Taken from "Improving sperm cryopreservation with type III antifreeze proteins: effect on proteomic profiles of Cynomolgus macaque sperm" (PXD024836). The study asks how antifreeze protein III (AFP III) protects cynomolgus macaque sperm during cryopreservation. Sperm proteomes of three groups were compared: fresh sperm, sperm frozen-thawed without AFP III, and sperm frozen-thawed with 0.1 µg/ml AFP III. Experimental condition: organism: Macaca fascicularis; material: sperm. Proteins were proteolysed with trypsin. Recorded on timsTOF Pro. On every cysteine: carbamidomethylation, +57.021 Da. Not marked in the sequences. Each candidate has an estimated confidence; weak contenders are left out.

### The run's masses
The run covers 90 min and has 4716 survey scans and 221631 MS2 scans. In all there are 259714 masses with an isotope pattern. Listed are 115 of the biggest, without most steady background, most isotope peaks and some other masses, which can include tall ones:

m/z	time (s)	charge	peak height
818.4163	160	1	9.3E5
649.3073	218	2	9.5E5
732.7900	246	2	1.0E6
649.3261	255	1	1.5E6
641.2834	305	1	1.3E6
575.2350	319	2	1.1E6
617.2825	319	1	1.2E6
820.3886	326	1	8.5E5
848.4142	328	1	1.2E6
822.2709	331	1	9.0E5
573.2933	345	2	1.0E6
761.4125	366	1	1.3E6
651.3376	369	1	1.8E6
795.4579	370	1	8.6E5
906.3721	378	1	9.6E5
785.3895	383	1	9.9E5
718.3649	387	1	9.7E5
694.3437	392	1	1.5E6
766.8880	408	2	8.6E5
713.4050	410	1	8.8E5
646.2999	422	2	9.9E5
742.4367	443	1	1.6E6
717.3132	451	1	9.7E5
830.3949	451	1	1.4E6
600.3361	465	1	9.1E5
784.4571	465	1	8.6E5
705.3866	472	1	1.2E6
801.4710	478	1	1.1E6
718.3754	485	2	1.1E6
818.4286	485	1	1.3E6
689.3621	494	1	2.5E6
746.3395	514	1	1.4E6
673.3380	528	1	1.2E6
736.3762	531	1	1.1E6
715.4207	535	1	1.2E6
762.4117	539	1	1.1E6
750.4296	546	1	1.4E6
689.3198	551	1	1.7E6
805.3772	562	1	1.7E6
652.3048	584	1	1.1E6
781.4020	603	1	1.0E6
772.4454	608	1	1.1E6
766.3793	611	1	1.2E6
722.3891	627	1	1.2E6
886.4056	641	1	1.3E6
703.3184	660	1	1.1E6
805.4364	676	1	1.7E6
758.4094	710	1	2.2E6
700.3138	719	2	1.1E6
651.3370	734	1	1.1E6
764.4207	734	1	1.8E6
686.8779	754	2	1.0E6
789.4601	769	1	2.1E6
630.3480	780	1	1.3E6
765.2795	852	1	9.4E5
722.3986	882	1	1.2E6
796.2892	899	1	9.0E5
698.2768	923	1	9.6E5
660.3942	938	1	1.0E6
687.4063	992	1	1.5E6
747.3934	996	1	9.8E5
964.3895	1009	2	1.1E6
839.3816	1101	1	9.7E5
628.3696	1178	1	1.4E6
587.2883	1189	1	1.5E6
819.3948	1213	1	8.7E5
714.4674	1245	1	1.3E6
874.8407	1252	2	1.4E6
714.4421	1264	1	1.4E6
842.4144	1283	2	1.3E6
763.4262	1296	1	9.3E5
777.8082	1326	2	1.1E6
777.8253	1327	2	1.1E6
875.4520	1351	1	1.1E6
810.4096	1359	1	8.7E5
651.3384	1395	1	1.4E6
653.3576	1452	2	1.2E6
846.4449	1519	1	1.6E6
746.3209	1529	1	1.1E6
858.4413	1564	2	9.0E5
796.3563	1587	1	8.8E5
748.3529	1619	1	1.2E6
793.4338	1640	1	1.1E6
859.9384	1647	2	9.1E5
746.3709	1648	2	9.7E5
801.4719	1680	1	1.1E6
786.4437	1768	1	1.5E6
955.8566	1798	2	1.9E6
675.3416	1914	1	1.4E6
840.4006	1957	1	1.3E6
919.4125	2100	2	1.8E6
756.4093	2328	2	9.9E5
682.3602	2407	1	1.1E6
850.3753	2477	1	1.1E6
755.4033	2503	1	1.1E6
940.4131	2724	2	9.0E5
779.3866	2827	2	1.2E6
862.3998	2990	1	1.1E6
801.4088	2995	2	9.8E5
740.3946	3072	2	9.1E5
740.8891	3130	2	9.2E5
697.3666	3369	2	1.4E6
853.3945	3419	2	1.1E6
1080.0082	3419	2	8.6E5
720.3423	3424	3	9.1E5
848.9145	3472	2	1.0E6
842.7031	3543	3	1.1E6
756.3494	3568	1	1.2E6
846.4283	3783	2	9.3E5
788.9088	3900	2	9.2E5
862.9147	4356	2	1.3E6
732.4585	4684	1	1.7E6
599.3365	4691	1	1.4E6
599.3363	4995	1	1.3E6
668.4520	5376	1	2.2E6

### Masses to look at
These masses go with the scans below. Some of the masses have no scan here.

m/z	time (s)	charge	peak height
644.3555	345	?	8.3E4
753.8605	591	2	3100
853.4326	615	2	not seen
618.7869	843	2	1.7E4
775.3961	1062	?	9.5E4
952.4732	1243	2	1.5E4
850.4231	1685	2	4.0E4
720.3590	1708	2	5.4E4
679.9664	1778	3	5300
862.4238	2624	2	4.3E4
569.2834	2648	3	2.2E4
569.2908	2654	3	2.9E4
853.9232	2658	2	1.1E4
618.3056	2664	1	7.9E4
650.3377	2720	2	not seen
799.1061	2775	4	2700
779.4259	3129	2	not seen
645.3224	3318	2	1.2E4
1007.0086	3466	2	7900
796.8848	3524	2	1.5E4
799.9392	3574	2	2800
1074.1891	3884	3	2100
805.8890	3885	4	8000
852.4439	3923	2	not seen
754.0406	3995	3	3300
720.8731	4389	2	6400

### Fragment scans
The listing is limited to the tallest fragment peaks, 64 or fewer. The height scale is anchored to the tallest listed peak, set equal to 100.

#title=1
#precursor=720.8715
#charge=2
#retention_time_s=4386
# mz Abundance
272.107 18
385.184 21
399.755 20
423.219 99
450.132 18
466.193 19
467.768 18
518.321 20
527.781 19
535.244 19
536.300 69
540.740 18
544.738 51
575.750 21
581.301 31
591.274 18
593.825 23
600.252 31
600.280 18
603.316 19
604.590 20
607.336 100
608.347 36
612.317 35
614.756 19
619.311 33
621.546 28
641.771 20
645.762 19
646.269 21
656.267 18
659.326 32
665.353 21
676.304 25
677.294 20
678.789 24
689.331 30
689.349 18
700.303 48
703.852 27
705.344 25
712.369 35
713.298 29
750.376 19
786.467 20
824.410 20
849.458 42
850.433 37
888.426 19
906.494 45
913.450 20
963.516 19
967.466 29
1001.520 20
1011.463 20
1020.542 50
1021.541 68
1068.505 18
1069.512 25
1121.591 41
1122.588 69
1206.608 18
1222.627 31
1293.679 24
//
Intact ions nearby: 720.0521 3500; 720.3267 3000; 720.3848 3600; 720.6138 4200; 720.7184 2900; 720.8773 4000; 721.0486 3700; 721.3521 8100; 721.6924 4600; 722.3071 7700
Peptide call: FATTNWIALFEK (99%)
Peaks accounted for: 423.219 = y3, 535.244 = b5, 536.300 = y4, 603.316 = y10-NH3++, 607.336 = y5, 712.369 = p-NH3++, 888.426 = b8-NH3, 906.494 = y7, 1020.542 = y8, 1121.591 = y9, 1222.627 = y10, 1293.679 = y11

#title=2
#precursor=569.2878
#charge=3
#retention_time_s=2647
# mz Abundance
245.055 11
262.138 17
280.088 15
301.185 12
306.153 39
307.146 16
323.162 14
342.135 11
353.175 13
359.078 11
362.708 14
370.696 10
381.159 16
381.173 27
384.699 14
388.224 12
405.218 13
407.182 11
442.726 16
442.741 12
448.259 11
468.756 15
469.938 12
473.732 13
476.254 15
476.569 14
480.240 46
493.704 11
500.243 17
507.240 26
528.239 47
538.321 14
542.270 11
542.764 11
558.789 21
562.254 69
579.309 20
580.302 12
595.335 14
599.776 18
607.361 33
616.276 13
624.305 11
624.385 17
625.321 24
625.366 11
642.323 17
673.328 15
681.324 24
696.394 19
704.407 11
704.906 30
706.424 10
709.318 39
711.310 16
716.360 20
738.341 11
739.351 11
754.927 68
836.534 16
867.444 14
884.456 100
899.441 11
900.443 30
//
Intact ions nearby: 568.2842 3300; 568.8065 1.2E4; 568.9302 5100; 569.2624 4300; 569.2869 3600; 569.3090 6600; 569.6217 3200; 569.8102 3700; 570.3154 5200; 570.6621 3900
Peptide call: QAPPAD[-18.0106]FIPAHVAFDK (35%)
Peaks accounted for: 262.138 = y2, 306.153 = int PAH, 405.218 = int PAHV, 442.741 = y8++, 476.254 = int PAHVA, 480.240 = y4, 562.254 = b6, 579.309 = y5, 709.318 = b7, 716.360 = y6, 867.444 = y8-NH3, 884.456 = y8

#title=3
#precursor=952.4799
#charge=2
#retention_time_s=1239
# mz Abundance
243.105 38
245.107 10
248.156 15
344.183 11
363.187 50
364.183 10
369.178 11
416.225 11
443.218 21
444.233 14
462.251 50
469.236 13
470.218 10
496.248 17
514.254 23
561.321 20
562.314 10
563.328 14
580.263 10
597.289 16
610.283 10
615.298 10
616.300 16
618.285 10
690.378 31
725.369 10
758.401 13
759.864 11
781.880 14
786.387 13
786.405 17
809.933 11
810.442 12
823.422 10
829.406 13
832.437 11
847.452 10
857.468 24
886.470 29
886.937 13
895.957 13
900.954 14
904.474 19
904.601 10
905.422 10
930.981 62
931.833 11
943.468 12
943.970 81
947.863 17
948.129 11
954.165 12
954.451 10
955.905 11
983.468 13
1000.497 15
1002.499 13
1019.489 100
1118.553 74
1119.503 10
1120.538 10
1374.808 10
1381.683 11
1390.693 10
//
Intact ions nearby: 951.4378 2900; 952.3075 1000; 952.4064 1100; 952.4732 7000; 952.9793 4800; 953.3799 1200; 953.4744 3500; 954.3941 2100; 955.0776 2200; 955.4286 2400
Peptide call: NQVTATK[+43.0058]VDGGTQVVDTK (90%)
Peaks accounted for: 243.105 = b2, 248.156 = y2, 363.187 = y3, 443.218 = b4, 444.233 = y9-NH3++, 462.251 = y4, 496.248 = b5-H2O, 514.254 = b5, 561.321 = y5, 597.289 = b6-H2O, 615.298 = b6, 786.405 = b7, 847.452 = y8, 886.470 = y9-H2O, 886.937 = y17-NH3++, 904.474 = y9, 943.468 = p-H2O++, 943.970 = p-NH3++, 983.468 = b9-NH3, 1000.497 = b9, 1019.489 = y10, 1118.553 = y11, 1390.693 = y13

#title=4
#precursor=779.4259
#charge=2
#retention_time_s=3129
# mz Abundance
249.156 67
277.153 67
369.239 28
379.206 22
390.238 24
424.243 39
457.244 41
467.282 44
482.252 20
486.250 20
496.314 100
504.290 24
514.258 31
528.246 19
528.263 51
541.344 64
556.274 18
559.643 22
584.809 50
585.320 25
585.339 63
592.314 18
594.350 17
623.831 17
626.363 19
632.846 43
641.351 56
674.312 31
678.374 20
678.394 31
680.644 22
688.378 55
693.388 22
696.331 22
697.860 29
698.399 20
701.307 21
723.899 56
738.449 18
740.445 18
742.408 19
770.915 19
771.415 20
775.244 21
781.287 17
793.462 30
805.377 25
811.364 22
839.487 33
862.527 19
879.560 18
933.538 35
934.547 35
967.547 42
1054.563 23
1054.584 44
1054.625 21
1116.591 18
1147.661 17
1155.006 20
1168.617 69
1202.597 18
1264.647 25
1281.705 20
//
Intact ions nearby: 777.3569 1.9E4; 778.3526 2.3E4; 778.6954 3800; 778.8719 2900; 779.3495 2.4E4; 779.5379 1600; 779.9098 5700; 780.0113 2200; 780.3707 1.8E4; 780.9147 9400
Peptide call: YLINSQTIEHIVK (99%)
Peaks accounted for: 249.156 = a2, 277.153 = b2, 390.238 = b3, 496.314 = y4, 504.290 = b4, 584.809 = y10++, 632.846 = y11-NH3++, 641.351 = y11++, 697.860 = b12-NH3++, 738.449 = y6, 770.915 = p-NH3++, 771.415 = p-NH3++ 13C, 839.487 = y7, 967.547 = y8, 1054.584 = y9, 1168.617 = y10, 1281.705 = y11

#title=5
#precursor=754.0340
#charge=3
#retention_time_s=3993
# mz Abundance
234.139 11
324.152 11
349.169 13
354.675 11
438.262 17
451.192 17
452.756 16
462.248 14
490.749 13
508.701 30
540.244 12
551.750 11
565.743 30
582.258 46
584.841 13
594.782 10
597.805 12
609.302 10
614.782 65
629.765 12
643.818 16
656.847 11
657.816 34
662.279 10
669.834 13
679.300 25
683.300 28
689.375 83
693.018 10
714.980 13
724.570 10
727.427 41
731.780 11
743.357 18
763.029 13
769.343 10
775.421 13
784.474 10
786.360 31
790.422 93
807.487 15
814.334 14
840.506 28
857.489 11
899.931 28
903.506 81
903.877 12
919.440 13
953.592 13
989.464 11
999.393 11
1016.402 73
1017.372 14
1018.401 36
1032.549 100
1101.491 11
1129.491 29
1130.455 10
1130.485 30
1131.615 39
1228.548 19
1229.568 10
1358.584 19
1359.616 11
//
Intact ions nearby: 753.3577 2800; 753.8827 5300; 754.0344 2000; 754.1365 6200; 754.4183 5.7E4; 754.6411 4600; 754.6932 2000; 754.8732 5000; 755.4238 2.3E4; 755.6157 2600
Peptide call: HTNQTTMSDLVEITNLIDSK (99%)
Peaks accounted for: 234.139 = y2, 349.169 = y3, 451.192 = b8++, 462.248 = y4, 508.701 = b9++, 582.258 = b5, 614.782 = b11++, 679.300 = b12++, 683.300 = b6, 689.375 = y6, 786.360 = b14++, 790.422 = y7, 814.334 = b7, 899.931 = b16++, 903.506 = y8, 1016.402 = b9, 1032.549 = y9, 1101.491 = a10, 1129.491 = b10, 1130.485 = b10 13C, 1131.615 = y10, 1228.548 = b11

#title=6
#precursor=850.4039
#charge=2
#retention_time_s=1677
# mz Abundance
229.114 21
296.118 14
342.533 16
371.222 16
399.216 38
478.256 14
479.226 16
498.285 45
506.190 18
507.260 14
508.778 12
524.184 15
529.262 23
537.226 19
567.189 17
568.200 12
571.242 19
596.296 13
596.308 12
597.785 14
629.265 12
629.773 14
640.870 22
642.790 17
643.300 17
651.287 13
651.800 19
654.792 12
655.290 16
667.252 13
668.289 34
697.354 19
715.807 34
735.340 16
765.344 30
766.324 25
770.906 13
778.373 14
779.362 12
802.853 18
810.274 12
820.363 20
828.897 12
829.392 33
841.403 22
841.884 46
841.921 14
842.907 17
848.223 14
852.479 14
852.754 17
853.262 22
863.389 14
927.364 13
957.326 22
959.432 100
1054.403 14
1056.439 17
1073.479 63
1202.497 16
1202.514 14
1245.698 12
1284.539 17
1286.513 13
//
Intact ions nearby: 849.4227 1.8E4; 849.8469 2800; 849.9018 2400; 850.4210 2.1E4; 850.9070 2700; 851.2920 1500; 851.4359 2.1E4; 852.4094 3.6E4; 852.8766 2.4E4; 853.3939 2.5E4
Peptide call: GIVEVENPGHCDFVK (60%)
Peaks accounted for: 371.222 = a4, 399.216 = b4, 498.285 = b5, 567.189 = int PGHCD, 642.790 = y11-NH3++, 651.287 = y5-NH3, 668.289 = y5, 715.807 = y12++, 765.344 = y13++, 841.403 = p-H2O++, 841.884 = p-NH3++, 959.432 = y8, 1056.439 = y9-NH3, 1073.479 = y9, 1202.514 = y10, 1284.539 = y11-NH3

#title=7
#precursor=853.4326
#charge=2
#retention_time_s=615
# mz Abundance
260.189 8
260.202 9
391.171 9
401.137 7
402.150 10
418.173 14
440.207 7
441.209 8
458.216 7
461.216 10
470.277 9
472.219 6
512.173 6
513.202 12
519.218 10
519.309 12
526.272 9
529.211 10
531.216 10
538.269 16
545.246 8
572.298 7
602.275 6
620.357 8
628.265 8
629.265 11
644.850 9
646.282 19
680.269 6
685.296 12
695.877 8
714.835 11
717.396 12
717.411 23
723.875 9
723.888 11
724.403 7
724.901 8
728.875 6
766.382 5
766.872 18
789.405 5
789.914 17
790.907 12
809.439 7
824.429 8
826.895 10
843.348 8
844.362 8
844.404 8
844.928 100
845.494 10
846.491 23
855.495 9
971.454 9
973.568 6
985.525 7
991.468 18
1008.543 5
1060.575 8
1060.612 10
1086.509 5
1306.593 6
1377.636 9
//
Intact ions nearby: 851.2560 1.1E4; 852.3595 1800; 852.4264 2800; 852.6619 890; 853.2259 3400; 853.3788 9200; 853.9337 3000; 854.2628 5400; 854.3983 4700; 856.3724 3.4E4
Peptide call: QMGTEVSQKPTTSALK (99%)
Peaks accounted for: 260.202 = y2, 418.173 = b4, 519.309 = y5, 529.211 = b5-H2O, 620.357 = y6, 628.265 = b6-H2O, 629.265 = b6-NH3, 644.850 = y12++, 646.282 = b6, 714.835 = b14-H2O++, 717.411 = y7, 723.888 = y14++, 789.405 = y15++, 843.348 = b8-H2O, 844.362 = b8-NH3, 844.928 = p-NH3++, 845.494 = y8, 971.454 = b9-H2O, 973.568 = y9, 1060.612 = y10, 1086.509 = b10

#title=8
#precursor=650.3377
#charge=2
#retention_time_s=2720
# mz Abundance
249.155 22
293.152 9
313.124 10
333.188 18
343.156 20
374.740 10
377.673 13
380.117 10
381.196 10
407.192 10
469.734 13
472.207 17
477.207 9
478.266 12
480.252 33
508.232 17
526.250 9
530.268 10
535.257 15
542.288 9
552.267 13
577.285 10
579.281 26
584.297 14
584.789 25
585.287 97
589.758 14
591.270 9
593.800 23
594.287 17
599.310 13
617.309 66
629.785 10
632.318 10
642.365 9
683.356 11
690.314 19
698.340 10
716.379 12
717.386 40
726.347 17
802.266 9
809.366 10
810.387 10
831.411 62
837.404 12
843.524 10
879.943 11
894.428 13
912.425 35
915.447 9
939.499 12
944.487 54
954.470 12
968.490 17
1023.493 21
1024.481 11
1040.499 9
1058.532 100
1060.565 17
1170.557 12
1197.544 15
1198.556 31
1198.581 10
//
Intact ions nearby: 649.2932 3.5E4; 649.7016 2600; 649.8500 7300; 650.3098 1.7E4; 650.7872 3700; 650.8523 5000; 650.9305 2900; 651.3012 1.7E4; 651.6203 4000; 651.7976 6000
Peptide call: IQNLDVHFWK (99%)
Peaks accounted for: 333.188 = y2, 343.156 = int NLD, 480.252 = y3, 577.285 = b9++, 584.297 = b5, 584.789 = y9-H2O++, 585.287 = y9-NH3++, 593.800 = y9++, 617.309 = y4, 683.356 = b6, 716.379 = y5, 831.411 = y6, 944.487 = y7, 1058.532 = y8

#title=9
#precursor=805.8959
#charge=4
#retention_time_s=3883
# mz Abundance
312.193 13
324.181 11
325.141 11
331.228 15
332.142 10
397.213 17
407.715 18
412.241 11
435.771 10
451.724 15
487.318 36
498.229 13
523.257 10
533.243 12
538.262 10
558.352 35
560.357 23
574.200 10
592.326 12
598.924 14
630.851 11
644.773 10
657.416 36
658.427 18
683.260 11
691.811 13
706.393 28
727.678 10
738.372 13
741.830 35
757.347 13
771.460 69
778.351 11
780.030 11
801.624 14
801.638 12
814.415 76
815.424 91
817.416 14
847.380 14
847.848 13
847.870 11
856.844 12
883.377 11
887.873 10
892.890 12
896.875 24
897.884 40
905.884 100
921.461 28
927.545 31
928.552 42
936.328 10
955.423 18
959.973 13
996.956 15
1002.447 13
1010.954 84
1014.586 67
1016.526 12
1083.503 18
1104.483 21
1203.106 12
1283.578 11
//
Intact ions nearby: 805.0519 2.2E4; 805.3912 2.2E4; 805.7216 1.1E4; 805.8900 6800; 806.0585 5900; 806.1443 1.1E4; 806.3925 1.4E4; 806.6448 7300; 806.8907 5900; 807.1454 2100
Peptide call: STSCHGWIIGEHGDSSVPLWSGVNVAGVALK (90%)
Peaks accounted for: 331.228 = y3, 435.771 = y9++, 487.318 = y5, 558.352 = y6, 592.326 = y12-NH3++, 657.416 = y7, 771.460 = y8, 801.638 = p-NH3++++, 896.875 = b17-H2O++, 905.884 = b17++, 927.545 = y10, 1010.954 = b19++, 1014.586 = y11

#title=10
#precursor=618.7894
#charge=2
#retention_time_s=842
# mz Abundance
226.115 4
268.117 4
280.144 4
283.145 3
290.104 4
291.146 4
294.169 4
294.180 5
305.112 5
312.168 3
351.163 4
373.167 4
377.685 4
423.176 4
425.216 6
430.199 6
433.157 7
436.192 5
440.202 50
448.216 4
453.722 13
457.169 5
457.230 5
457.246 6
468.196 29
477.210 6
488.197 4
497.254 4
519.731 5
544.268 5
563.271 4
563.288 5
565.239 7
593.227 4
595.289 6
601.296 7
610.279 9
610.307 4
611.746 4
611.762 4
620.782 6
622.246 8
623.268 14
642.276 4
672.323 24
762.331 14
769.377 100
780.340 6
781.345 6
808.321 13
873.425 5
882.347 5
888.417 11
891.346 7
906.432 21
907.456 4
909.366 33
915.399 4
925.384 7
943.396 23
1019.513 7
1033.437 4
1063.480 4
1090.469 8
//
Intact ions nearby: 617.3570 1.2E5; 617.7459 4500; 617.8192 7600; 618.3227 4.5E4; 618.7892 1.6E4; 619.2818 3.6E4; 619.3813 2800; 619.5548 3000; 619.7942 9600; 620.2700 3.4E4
Peptide call: GCLHPAGSYFK (99%)
Peaks accounted for: 226.115 = int PAG, 294.180 = y2, 440.202 = a4, 453.722 = y8++, 457.246 = y3, 468.196 = b4, 544.268 = y4, 565.239 = b5, 601.296 = y5, 610.279 = p-NH3++, 672.323 = y6, 762.331 = b8-H2O, 769.377 = y7, 780.340 = b8, 781.345 = b8 13C, 888.417 = y8-H2O, 906.432 = y8, 915.399 = a9, 925.384 = b9-H2O, 943.396 = b9, 1019.513 = y9, 1090.469 = b10

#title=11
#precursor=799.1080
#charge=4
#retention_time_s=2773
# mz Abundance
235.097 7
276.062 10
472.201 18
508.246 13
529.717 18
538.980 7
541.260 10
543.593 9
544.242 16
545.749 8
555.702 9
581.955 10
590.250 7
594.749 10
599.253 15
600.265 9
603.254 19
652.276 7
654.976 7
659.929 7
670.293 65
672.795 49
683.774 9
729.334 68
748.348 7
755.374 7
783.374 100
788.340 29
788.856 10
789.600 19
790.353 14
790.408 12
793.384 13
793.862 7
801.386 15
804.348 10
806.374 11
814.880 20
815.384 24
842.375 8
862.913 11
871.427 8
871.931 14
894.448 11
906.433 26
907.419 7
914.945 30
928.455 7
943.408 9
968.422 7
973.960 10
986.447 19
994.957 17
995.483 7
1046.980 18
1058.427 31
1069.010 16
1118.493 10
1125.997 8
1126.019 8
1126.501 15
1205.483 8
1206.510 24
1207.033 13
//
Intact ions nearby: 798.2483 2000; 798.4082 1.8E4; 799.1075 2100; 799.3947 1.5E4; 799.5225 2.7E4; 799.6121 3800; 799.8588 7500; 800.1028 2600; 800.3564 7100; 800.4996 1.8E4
Peptide call: HLSTCALCDFCSLK[+43.0058]LEQCHSEASLQR (90%)
Peaks accounted for: 276.062 = int CD, 472.201 = b8++, 529.717 = b9++, 543.593 = y13+++, 544.242 = y9++, 599.253 = b5, 603.254 = b10++, 652.276 = b6-H2O, 670.293 = b6, 672.795 = y11++, 729.334 = y12++, 755.374 = a7, 783.374 = b7, 790.408 = y7, 804.348 = y19+++, 806.374 = y13-NH3++, 814.880 = y13++, 815.384 = y13++ 13C, 862.913 = y14-NH3++, 871.427 = y14++, 871.931 = y14++ 13C, 906.433 = y15-NH3++, 914.945 = y15++, 943.408 = b8, 986.447 = y16-NH3++, 994.957 = y16++, 1058.427 = b9, 1126.019 = y18++, 1205.483 = b10

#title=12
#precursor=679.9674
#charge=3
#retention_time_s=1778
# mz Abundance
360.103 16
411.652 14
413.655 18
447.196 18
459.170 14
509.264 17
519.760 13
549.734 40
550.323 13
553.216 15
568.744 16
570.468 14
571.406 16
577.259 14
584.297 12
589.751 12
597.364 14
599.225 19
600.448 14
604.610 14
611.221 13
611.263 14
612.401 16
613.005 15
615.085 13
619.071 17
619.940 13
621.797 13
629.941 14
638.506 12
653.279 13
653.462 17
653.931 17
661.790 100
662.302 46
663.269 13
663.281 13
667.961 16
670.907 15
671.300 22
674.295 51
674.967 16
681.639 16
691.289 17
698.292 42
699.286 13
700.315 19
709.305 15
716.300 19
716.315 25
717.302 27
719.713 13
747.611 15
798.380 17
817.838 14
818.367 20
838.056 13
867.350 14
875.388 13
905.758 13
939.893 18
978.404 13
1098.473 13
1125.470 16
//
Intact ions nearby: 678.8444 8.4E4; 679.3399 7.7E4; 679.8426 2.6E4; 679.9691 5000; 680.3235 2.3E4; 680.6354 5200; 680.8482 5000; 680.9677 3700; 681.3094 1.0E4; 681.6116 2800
Peptide call: no peptide assigned

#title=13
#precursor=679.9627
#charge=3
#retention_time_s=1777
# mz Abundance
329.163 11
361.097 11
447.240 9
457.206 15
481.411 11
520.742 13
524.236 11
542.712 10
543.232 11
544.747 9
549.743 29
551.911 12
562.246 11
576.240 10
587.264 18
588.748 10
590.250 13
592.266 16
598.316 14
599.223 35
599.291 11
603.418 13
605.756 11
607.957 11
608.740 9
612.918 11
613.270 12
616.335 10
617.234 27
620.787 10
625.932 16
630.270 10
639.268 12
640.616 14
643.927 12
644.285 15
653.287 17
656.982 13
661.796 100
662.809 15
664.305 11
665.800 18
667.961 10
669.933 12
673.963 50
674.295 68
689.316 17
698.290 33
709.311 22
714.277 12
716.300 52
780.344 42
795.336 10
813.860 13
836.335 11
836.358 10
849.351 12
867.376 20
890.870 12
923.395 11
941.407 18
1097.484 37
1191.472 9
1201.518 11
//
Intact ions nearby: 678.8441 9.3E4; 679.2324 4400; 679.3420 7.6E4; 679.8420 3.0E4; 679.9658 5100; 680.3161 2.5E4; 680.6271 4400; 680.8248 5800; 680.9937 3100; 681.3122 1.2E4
Peptide call: EKEDDVPQFT[-18.0106]SAGENFDK (80%); else EKEDDVPQFTS[-18.0106]AGENFDK (10%)
The fragments leave the site open.
Peaks accounted for, assuming the first: 544.747 = b9++, 599.223 = b5-H2O, 613.270 = y11++, 617.234 = b5, 653.287 = y12-NH3++, 661.796 = y12++, 673.963 = p-H2O+++, 674.295 = p-NH3+++, 698.290 = b6-H2O, 709.311 = y6, 716.300 = b6, 780.344 = y7, 795.336 = b7-H2O, 849.351 = y8-H2O, 867.376 = y8, 890.870 = y16++, 923.395 = b8-H2O, 941.407 = b8, 1097.484 = y10

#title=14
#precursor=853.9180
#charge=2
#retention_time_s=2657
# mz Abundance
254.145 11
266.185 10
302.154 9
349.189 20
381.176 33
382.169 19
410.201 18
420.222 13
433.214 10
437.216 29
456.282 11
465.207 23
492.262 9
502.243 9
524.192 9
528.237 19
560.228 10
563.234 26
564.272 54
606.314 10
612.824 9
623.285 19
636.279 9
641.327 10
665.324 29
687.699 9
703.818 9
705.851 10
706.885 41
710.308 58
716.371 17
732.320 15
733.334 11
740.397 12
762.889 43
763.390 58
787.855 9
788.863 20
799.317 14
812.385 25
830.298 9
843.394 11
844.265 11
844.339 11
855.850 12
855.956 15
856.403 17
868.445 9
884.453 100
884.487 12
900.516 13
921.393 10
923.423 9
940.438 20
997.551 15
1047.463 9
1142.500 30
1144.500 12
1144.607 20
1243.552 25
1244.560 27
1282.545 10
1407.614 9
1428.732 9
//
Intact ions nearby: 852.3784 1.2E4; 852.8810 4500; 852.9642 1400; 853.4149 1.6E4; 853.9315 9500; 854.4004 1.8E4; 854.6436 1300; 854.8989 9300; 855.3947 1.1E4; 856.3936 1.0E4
Peptide call: [-17.0265]-QAPPADFIPAHVAFDK (90%)
Peaks accounted for: 381.176 = int PPAD, 528.237 = int PPADF, 563.234 = b6, 641.327 = int PPADFI, 705.851 = y13-NH3++, 710.308 = b7, 716.371 = y6, 762.889 = y14++, 763.390 = y14++ 13C, 884.453 = y8, 997.551 = y9, 1144.607 = y10

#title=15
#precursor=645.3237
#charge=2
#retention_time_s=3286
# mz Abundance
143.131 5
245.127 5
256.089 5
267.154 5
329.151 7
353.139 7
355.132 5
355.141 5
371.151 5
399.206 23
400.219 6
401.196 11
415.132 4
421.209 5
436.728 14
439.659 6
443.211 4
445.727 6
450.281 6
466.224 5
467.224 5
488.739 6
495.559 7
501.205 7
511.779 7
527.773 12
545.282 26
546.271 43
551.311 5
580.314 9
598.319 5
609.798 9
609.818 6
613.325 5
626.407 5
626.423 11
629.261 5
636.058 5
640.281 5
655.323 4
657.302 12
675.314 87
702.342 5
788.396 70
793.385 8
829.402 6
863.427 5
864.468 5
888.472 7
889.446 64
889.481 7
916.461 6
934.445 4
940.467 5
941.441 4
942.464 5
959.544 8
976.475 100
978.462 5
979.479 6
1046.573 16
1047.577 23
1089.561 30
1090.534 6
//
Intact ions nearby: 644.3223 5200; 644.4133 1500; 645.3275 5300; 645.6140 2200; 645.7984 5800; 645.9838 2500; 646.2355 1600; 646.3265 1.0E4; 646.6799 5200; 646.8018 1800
Peptide call: AELSTIEFSHR (99%)
Peaks accounted for: 329.151 = y5-H2O++, 399.206 = y3, 401.196 = b4, 488.739 = y8++, 501.205 = int EFSH, 545.282 = y9++, 546.271 = y4, 609.798 = y10++, 657.302 = y5-H2O, 675.314 = y5, 788.396 = y6, 889.446 = y7, 976.475 = y8, 978.462 = b9, 1089.561 = y9

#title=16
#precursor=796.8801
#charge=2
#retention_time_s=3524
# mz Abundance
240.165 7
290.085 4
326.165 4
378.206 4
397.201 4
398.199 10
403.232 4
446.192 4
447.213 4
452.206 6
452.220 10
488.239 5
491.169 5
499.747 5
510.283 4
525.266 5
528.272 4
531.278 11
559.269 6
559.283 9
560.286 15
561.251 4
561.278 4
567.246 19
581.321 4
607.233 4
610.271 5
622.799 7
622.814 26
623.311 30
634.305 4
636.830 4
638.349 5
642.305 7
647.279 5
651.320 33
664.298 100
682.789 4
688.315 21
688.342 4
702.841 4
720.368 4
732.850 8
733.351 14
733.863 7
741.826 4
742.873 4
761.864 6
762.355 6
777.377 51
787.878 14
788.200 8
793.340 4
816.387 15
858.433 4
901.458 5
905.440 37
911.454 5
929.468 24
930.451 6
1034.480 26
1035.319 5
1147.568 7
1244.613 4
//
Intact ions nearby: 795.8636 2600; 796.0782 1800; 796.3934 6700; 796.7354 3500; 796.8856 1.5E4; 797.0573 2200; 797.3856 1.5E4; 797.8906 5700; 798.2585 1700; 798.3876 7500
Peptide call: AGYGPIEQLPDYNR (99%)
Peaks accounted for: 326.165 = int LPD, 397.201 = int GPIE, 446.192 = b5, 452.220 = y3, 559.283 = b6, 567.246 = y4, 581.321 = int PIEQL, 622.814 = y10++, 623.311 = y10++ 13C, 647.279 = y5-NH3, 651.320 = y11++, 664.298 = y5, 688.315 = b7, 732.850 = y12++, 777.377 = y6, 787.878 = p-H2O++, 816.387 = b8, 905.440 = y7, 911.454 = b9-H2O, 929.468 = b9, 1034.480 = y8, 1147.568 = y9, 1244.613 = y10

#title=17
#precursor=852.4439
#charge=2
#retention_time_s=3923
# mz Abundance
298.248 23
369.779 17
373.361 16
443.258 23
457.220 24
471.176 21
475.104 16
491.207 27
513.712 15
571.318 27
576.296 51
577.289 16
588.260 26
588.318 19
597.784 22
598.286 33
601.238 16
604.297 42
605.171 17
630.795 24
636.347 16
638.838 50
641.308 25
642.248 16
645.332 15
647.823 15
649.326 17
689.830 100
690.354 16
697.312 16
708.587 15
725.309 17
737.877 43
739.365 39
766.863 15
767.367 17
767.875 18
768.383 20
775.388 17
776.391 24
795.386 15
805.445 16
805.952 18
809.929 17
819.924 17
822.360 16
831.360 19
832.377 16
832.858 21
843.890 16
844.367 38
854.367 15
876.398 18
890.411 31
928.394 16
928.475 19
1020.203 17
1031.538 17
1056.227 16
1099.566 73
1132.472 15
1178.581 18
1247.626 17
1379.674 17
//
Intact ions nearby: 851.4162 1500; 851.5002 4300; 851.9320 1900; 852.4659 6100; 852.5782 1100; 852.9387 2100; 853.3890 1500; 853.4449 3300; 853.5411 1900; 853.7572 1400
Peptide call: STVSVKVLDTPAACQK (50%)
Peaks accounted for: 775.388 = y7, 890.411 = y8

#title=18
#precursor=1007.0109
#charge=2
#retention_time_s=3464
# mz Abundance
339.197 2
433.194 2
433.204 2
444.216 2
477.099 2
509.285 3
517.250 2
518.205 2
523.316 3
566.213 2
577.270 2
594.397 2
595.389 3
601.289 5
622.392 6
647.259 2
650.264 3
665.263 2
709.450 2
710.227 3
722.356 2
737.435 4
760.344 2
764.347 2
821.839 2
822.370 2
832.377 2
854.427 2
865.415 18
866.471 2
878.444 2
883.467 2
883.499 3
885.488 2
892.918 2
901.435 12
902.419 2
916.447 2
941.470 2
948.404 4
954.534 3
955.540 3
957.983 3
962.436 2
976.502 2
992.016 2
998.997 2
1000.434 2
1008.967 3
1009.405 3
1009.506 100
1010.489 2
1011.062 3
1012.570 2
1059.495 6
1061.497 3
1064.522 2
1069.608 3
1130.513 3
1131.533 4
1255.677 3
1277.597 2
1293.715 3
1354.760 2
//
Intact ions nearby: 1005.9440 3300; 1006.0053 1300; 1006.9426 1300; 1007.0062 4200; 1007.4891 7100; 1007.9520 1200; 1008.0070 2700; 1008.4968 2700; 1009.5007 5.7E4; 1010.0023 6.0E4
Peptide call: VLAPQINFAPEIASEEER (90%)
Peaks accounted for: 433.204 = y3, 594.397 = a6, 622.392 = b6, 865.415 = y15++, 866.471 = b8-NH3, 883.499 = b8, 954.534 = b9, 962.436 = y8, 1059.495 = y9, 1130.513 = y10, 1277.597 = y11, 1293.715 = b12

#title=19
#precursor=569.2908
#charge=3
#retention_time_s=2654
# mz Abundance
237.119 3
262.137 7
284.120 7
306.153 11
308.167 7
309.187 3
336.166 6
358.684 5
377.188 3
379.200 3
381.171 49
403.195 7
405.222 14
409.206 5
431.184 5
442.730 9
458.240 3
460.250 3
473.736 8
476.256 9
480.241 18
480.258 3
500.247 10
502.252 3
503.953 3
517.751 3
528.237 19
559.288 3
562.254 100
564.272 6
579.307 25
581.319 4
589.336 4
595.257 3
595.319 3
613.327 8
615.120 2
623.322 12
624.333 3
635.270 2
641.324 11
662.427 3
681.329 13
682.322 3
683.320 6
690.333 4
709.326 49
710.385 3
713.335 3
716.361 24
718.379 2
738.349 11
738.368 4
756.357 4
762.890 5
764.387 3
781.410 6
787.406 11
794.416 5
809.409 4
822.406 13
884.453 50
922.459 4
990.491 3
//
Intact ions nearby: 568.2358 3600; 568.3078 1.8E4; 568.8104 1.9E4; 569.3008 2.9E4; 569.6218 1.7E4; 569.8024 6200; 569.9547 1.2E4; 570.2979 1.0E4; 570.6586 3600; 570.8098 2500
Relative to scan 14, the neutral mass is about 0.97 Da lighter. Shared peaks include that scan's y6 and y8. Shifted by that mass: scan 14's b6 to 562.254, b7 to 709.326.
Peptide call: QAPPAD[-18.0106]FIPAHVAFDK (55%)
Peaks accounted for: 262.137 = y2, 306.153 = int PAH, 308.167 = int AHV, 358.684 = y6++, 405.222 = int PAHV, 409.206 = y3, 442.730 = y8++, 476.256 = int PAHVA, 480.241 = y4, 562.254 = b6, 564.272 = b11++, 579.307 = y5, 623.322 = int PAHVAF, 681.329 = a7, 709.326 = b7, 716.361 = y6, 787.406 = y7, 794.416 = a8, 822.406 = b8, 884.453 = y8, 990.491 = b10

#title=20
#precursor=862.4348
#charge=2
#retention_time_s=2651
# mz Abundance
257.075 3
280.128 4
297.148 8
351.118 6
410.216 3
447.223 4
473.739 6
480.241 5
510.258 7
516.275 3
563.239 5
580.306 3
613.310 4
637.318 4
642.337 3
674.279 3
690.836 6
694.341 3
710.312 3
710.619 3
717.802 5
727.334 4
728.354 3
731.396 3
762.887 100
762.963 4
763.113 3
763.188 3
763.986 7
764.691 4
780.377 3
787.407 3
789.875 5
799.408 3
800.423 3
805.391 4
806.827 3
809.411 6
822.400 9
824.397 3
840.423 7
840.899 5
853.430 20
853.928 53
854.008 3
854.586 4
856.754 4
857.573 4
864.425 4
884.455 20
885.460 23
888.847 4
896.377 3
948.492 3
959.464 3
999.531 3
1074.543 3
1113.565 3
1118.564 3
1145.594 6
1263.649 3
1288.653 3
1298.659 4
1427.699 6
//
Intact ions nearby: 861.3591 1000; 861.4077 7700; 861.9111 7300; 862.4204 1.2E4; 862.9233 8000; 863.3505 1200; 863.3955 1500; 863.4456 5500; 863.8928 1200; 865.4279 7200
Compared with scan 14, this peptide measures about 17.03 Da heavier. Recurring here: that scan's y8 and y14++. Moved by the same mass: scan 14's b7 to 727.334.
Peptide call: QAPPADFIPAHVAFDK (90%)
Peaks accounted for: 280.128 = b3-NH3, 297.148 = b3, 447.223 = b5-H2O, 480.241 = y4, 563.239 = b6-NH3, 710.312 = b7-NH3, 727.334 = b7, 762.887 = y14++, 780.377 = b15-H2O++, 787.407 = y7, 822.400 = b8-H2O, 840.423 = b8, 853.430 = p-H2O++, 853.928 = p-NH3++, 884.455 = y8, 1298.659 = b13-NH3, 1427.699 = y13

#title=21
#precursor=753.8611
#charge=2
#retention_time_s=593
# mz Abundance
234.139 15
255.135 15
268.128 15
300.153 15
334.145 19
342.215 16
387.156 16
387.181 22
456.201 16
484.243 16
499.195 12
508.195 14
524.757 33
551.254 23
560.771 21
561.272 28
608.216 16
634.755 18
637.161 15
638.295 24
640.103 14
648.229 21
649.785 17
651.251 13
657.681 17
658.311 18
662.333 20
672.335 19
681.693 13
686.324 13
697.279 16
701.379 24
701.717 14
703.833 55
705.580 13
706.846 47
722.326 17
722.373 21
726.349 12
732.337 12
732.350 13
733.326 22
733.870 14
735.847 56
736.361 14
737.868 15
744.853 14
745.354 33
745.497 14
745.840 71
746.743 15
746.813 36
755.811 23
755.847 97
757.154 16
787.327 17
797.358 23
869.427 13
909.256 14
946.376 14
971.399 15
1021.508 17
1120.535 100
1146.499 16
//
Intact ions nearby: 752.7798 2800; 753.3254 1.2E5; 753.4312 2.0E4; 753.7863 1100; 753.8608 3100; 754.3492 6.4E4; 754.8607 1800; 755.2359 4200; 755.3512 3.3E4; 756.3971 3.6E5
Peptide call: TPSTPLNSASTSESK (60%)
Peaks accounted for: 234.139 = y2, 268.128 = b3-H2O, 387.181 = b4, 484.243 = b5, 551.254 = y5, 560.771 = y11++, 561.272 = y11++ 13C, 638.295 = y6, 744.853 = p-H2O++, 745.354 = p-NH3++, 869.427 = b9, 1120.535 = y11

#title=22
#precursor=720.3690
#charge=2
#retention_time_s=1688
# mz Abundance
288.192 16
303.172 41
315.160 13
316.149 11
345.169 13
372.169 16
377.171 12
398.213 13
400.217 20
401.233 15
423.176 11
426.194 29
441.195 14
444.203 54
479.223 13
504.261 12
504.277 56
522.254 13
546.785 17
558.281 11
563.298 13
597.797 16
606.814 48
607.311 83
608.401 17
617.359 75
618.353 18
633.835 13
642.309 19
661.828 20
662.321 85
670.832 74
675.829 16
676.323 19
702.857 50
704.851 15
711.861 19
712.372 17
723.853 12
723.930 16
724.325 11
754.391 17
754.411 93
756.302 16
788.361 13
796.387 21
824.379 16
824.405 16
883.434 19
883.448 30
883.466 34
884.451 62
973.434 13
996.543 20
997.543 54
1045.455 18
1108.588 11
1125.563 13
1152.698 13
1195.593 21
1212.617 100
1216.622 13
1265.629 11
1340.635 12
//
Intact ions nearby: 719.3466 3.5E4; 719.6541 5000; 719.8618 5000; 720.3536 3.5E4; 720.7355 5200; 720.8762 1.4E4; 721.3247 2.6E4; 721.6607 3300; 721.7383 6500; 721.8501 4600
Peptide call: VQSELEHLSELR (99%)
Peaks accounted for: 400.217 = y3-NH3, 426.194 = b4-H2O, 444.203 = b4, 504.277 = y4, 563.298 = y9++, 606.814 = y10++, 617.359 = y5, 661.828 = y11-H2O++, 662.321 = y11-NH3++, 670.832 = y11++, 711.861 = p-NH3++, 754.411 = y6, 883.466 = y7, 996.543 = y8, 1195.593 = y10-NH3, 1212.617 = y10, 1265.629 = b11

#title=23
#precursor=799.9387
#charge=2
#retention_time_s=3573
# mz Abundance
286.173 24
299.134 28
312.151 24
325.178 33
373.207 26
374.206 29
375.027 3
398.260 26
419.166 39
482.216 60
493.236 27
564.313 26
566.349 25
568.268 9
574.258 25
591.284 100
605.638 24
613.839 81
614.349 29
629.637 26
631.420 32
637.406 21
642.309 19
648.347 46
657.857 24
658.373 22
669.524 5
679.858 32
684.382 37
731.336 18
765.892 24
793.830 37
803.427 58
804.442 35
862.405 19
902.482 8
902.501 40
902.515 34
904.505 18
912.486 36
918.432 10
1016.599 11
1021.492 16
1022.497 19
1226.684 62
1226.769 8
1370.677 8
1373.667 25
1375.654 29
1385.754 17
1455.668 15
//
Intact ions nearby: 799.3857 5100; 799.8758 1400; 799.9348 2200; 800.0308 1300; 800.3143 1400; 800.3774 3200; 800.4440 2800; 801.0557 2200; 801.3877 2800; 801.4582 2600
Peptide call: TLASPNIVVILCGNK (55%)
Peaks accounted for: 286.173 = b3, 299.134 = int SPN, 373.207 = b4, 574.258 = y5-NH3, 591.284 = y5, 613.839 = y11++, 648.347 = y12-H2O++, 684.382 = y13-NH3++, 803.427 = y7, 902.515 = y8, 1226.684 = y11

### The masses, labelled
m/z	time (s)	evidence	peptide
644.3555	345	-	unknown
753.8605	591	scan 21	TPSTPLNSASTSESK (uncertain)
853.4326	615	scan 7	QMGTEVSQKPTTSALK
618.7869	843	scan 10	GCLHPAGSYFK
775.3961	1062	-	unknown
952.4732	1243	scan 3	NQVTATK[+43.0058]VDGGTQVVDTK
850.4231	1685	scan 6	GIVEVENPGHCDFVK (uncertain)
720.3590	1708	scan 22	VQSELEHLSELR
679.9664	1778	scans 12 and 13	EKEDDVPQFT[-18.0106]SAGENFDK (site uncertain)
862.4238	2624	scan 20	QAPPADFIPAHVAFDK
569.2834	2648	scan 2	QAPPAD[-18.0106]FIPAHVAFDK (only a guess)
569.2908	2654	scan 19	QAPPAD[-18.0106]FIPAHVAFDK (uncertain)
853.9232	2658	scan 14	[-17.0265]-QAPPADFIPAHVAFDK
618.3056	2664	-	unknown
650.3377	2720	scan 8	IQNLDVHFWK
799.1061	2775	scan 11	HLSTCALCDFCSLK[+43.0058]LEQCHSEASLQR
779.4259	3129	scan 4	YLINSQTIEHIVK
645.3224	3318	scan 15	AELSTIEFSHR
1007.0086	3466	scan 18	VLAPQINFAPEIASEEER
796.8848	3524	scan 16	AGYGPIEQLPDYNR
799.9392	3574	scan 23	TLASPNIVVILCGNK (uncertain)
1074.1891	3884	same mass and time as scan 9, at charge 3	STSCHGWIIGEHGDSSVPLWSGVNVAGVALK
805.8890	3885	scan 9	STSCHGWIIGEHGDSSVPLWSGVNVAGVALK
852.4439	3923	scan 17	STVSVKVLDTPAACQK (only a guess)
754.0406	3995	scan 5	HTNQTTMSDLVEITNLIDSK
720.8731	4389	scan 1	FATTNWIALFEK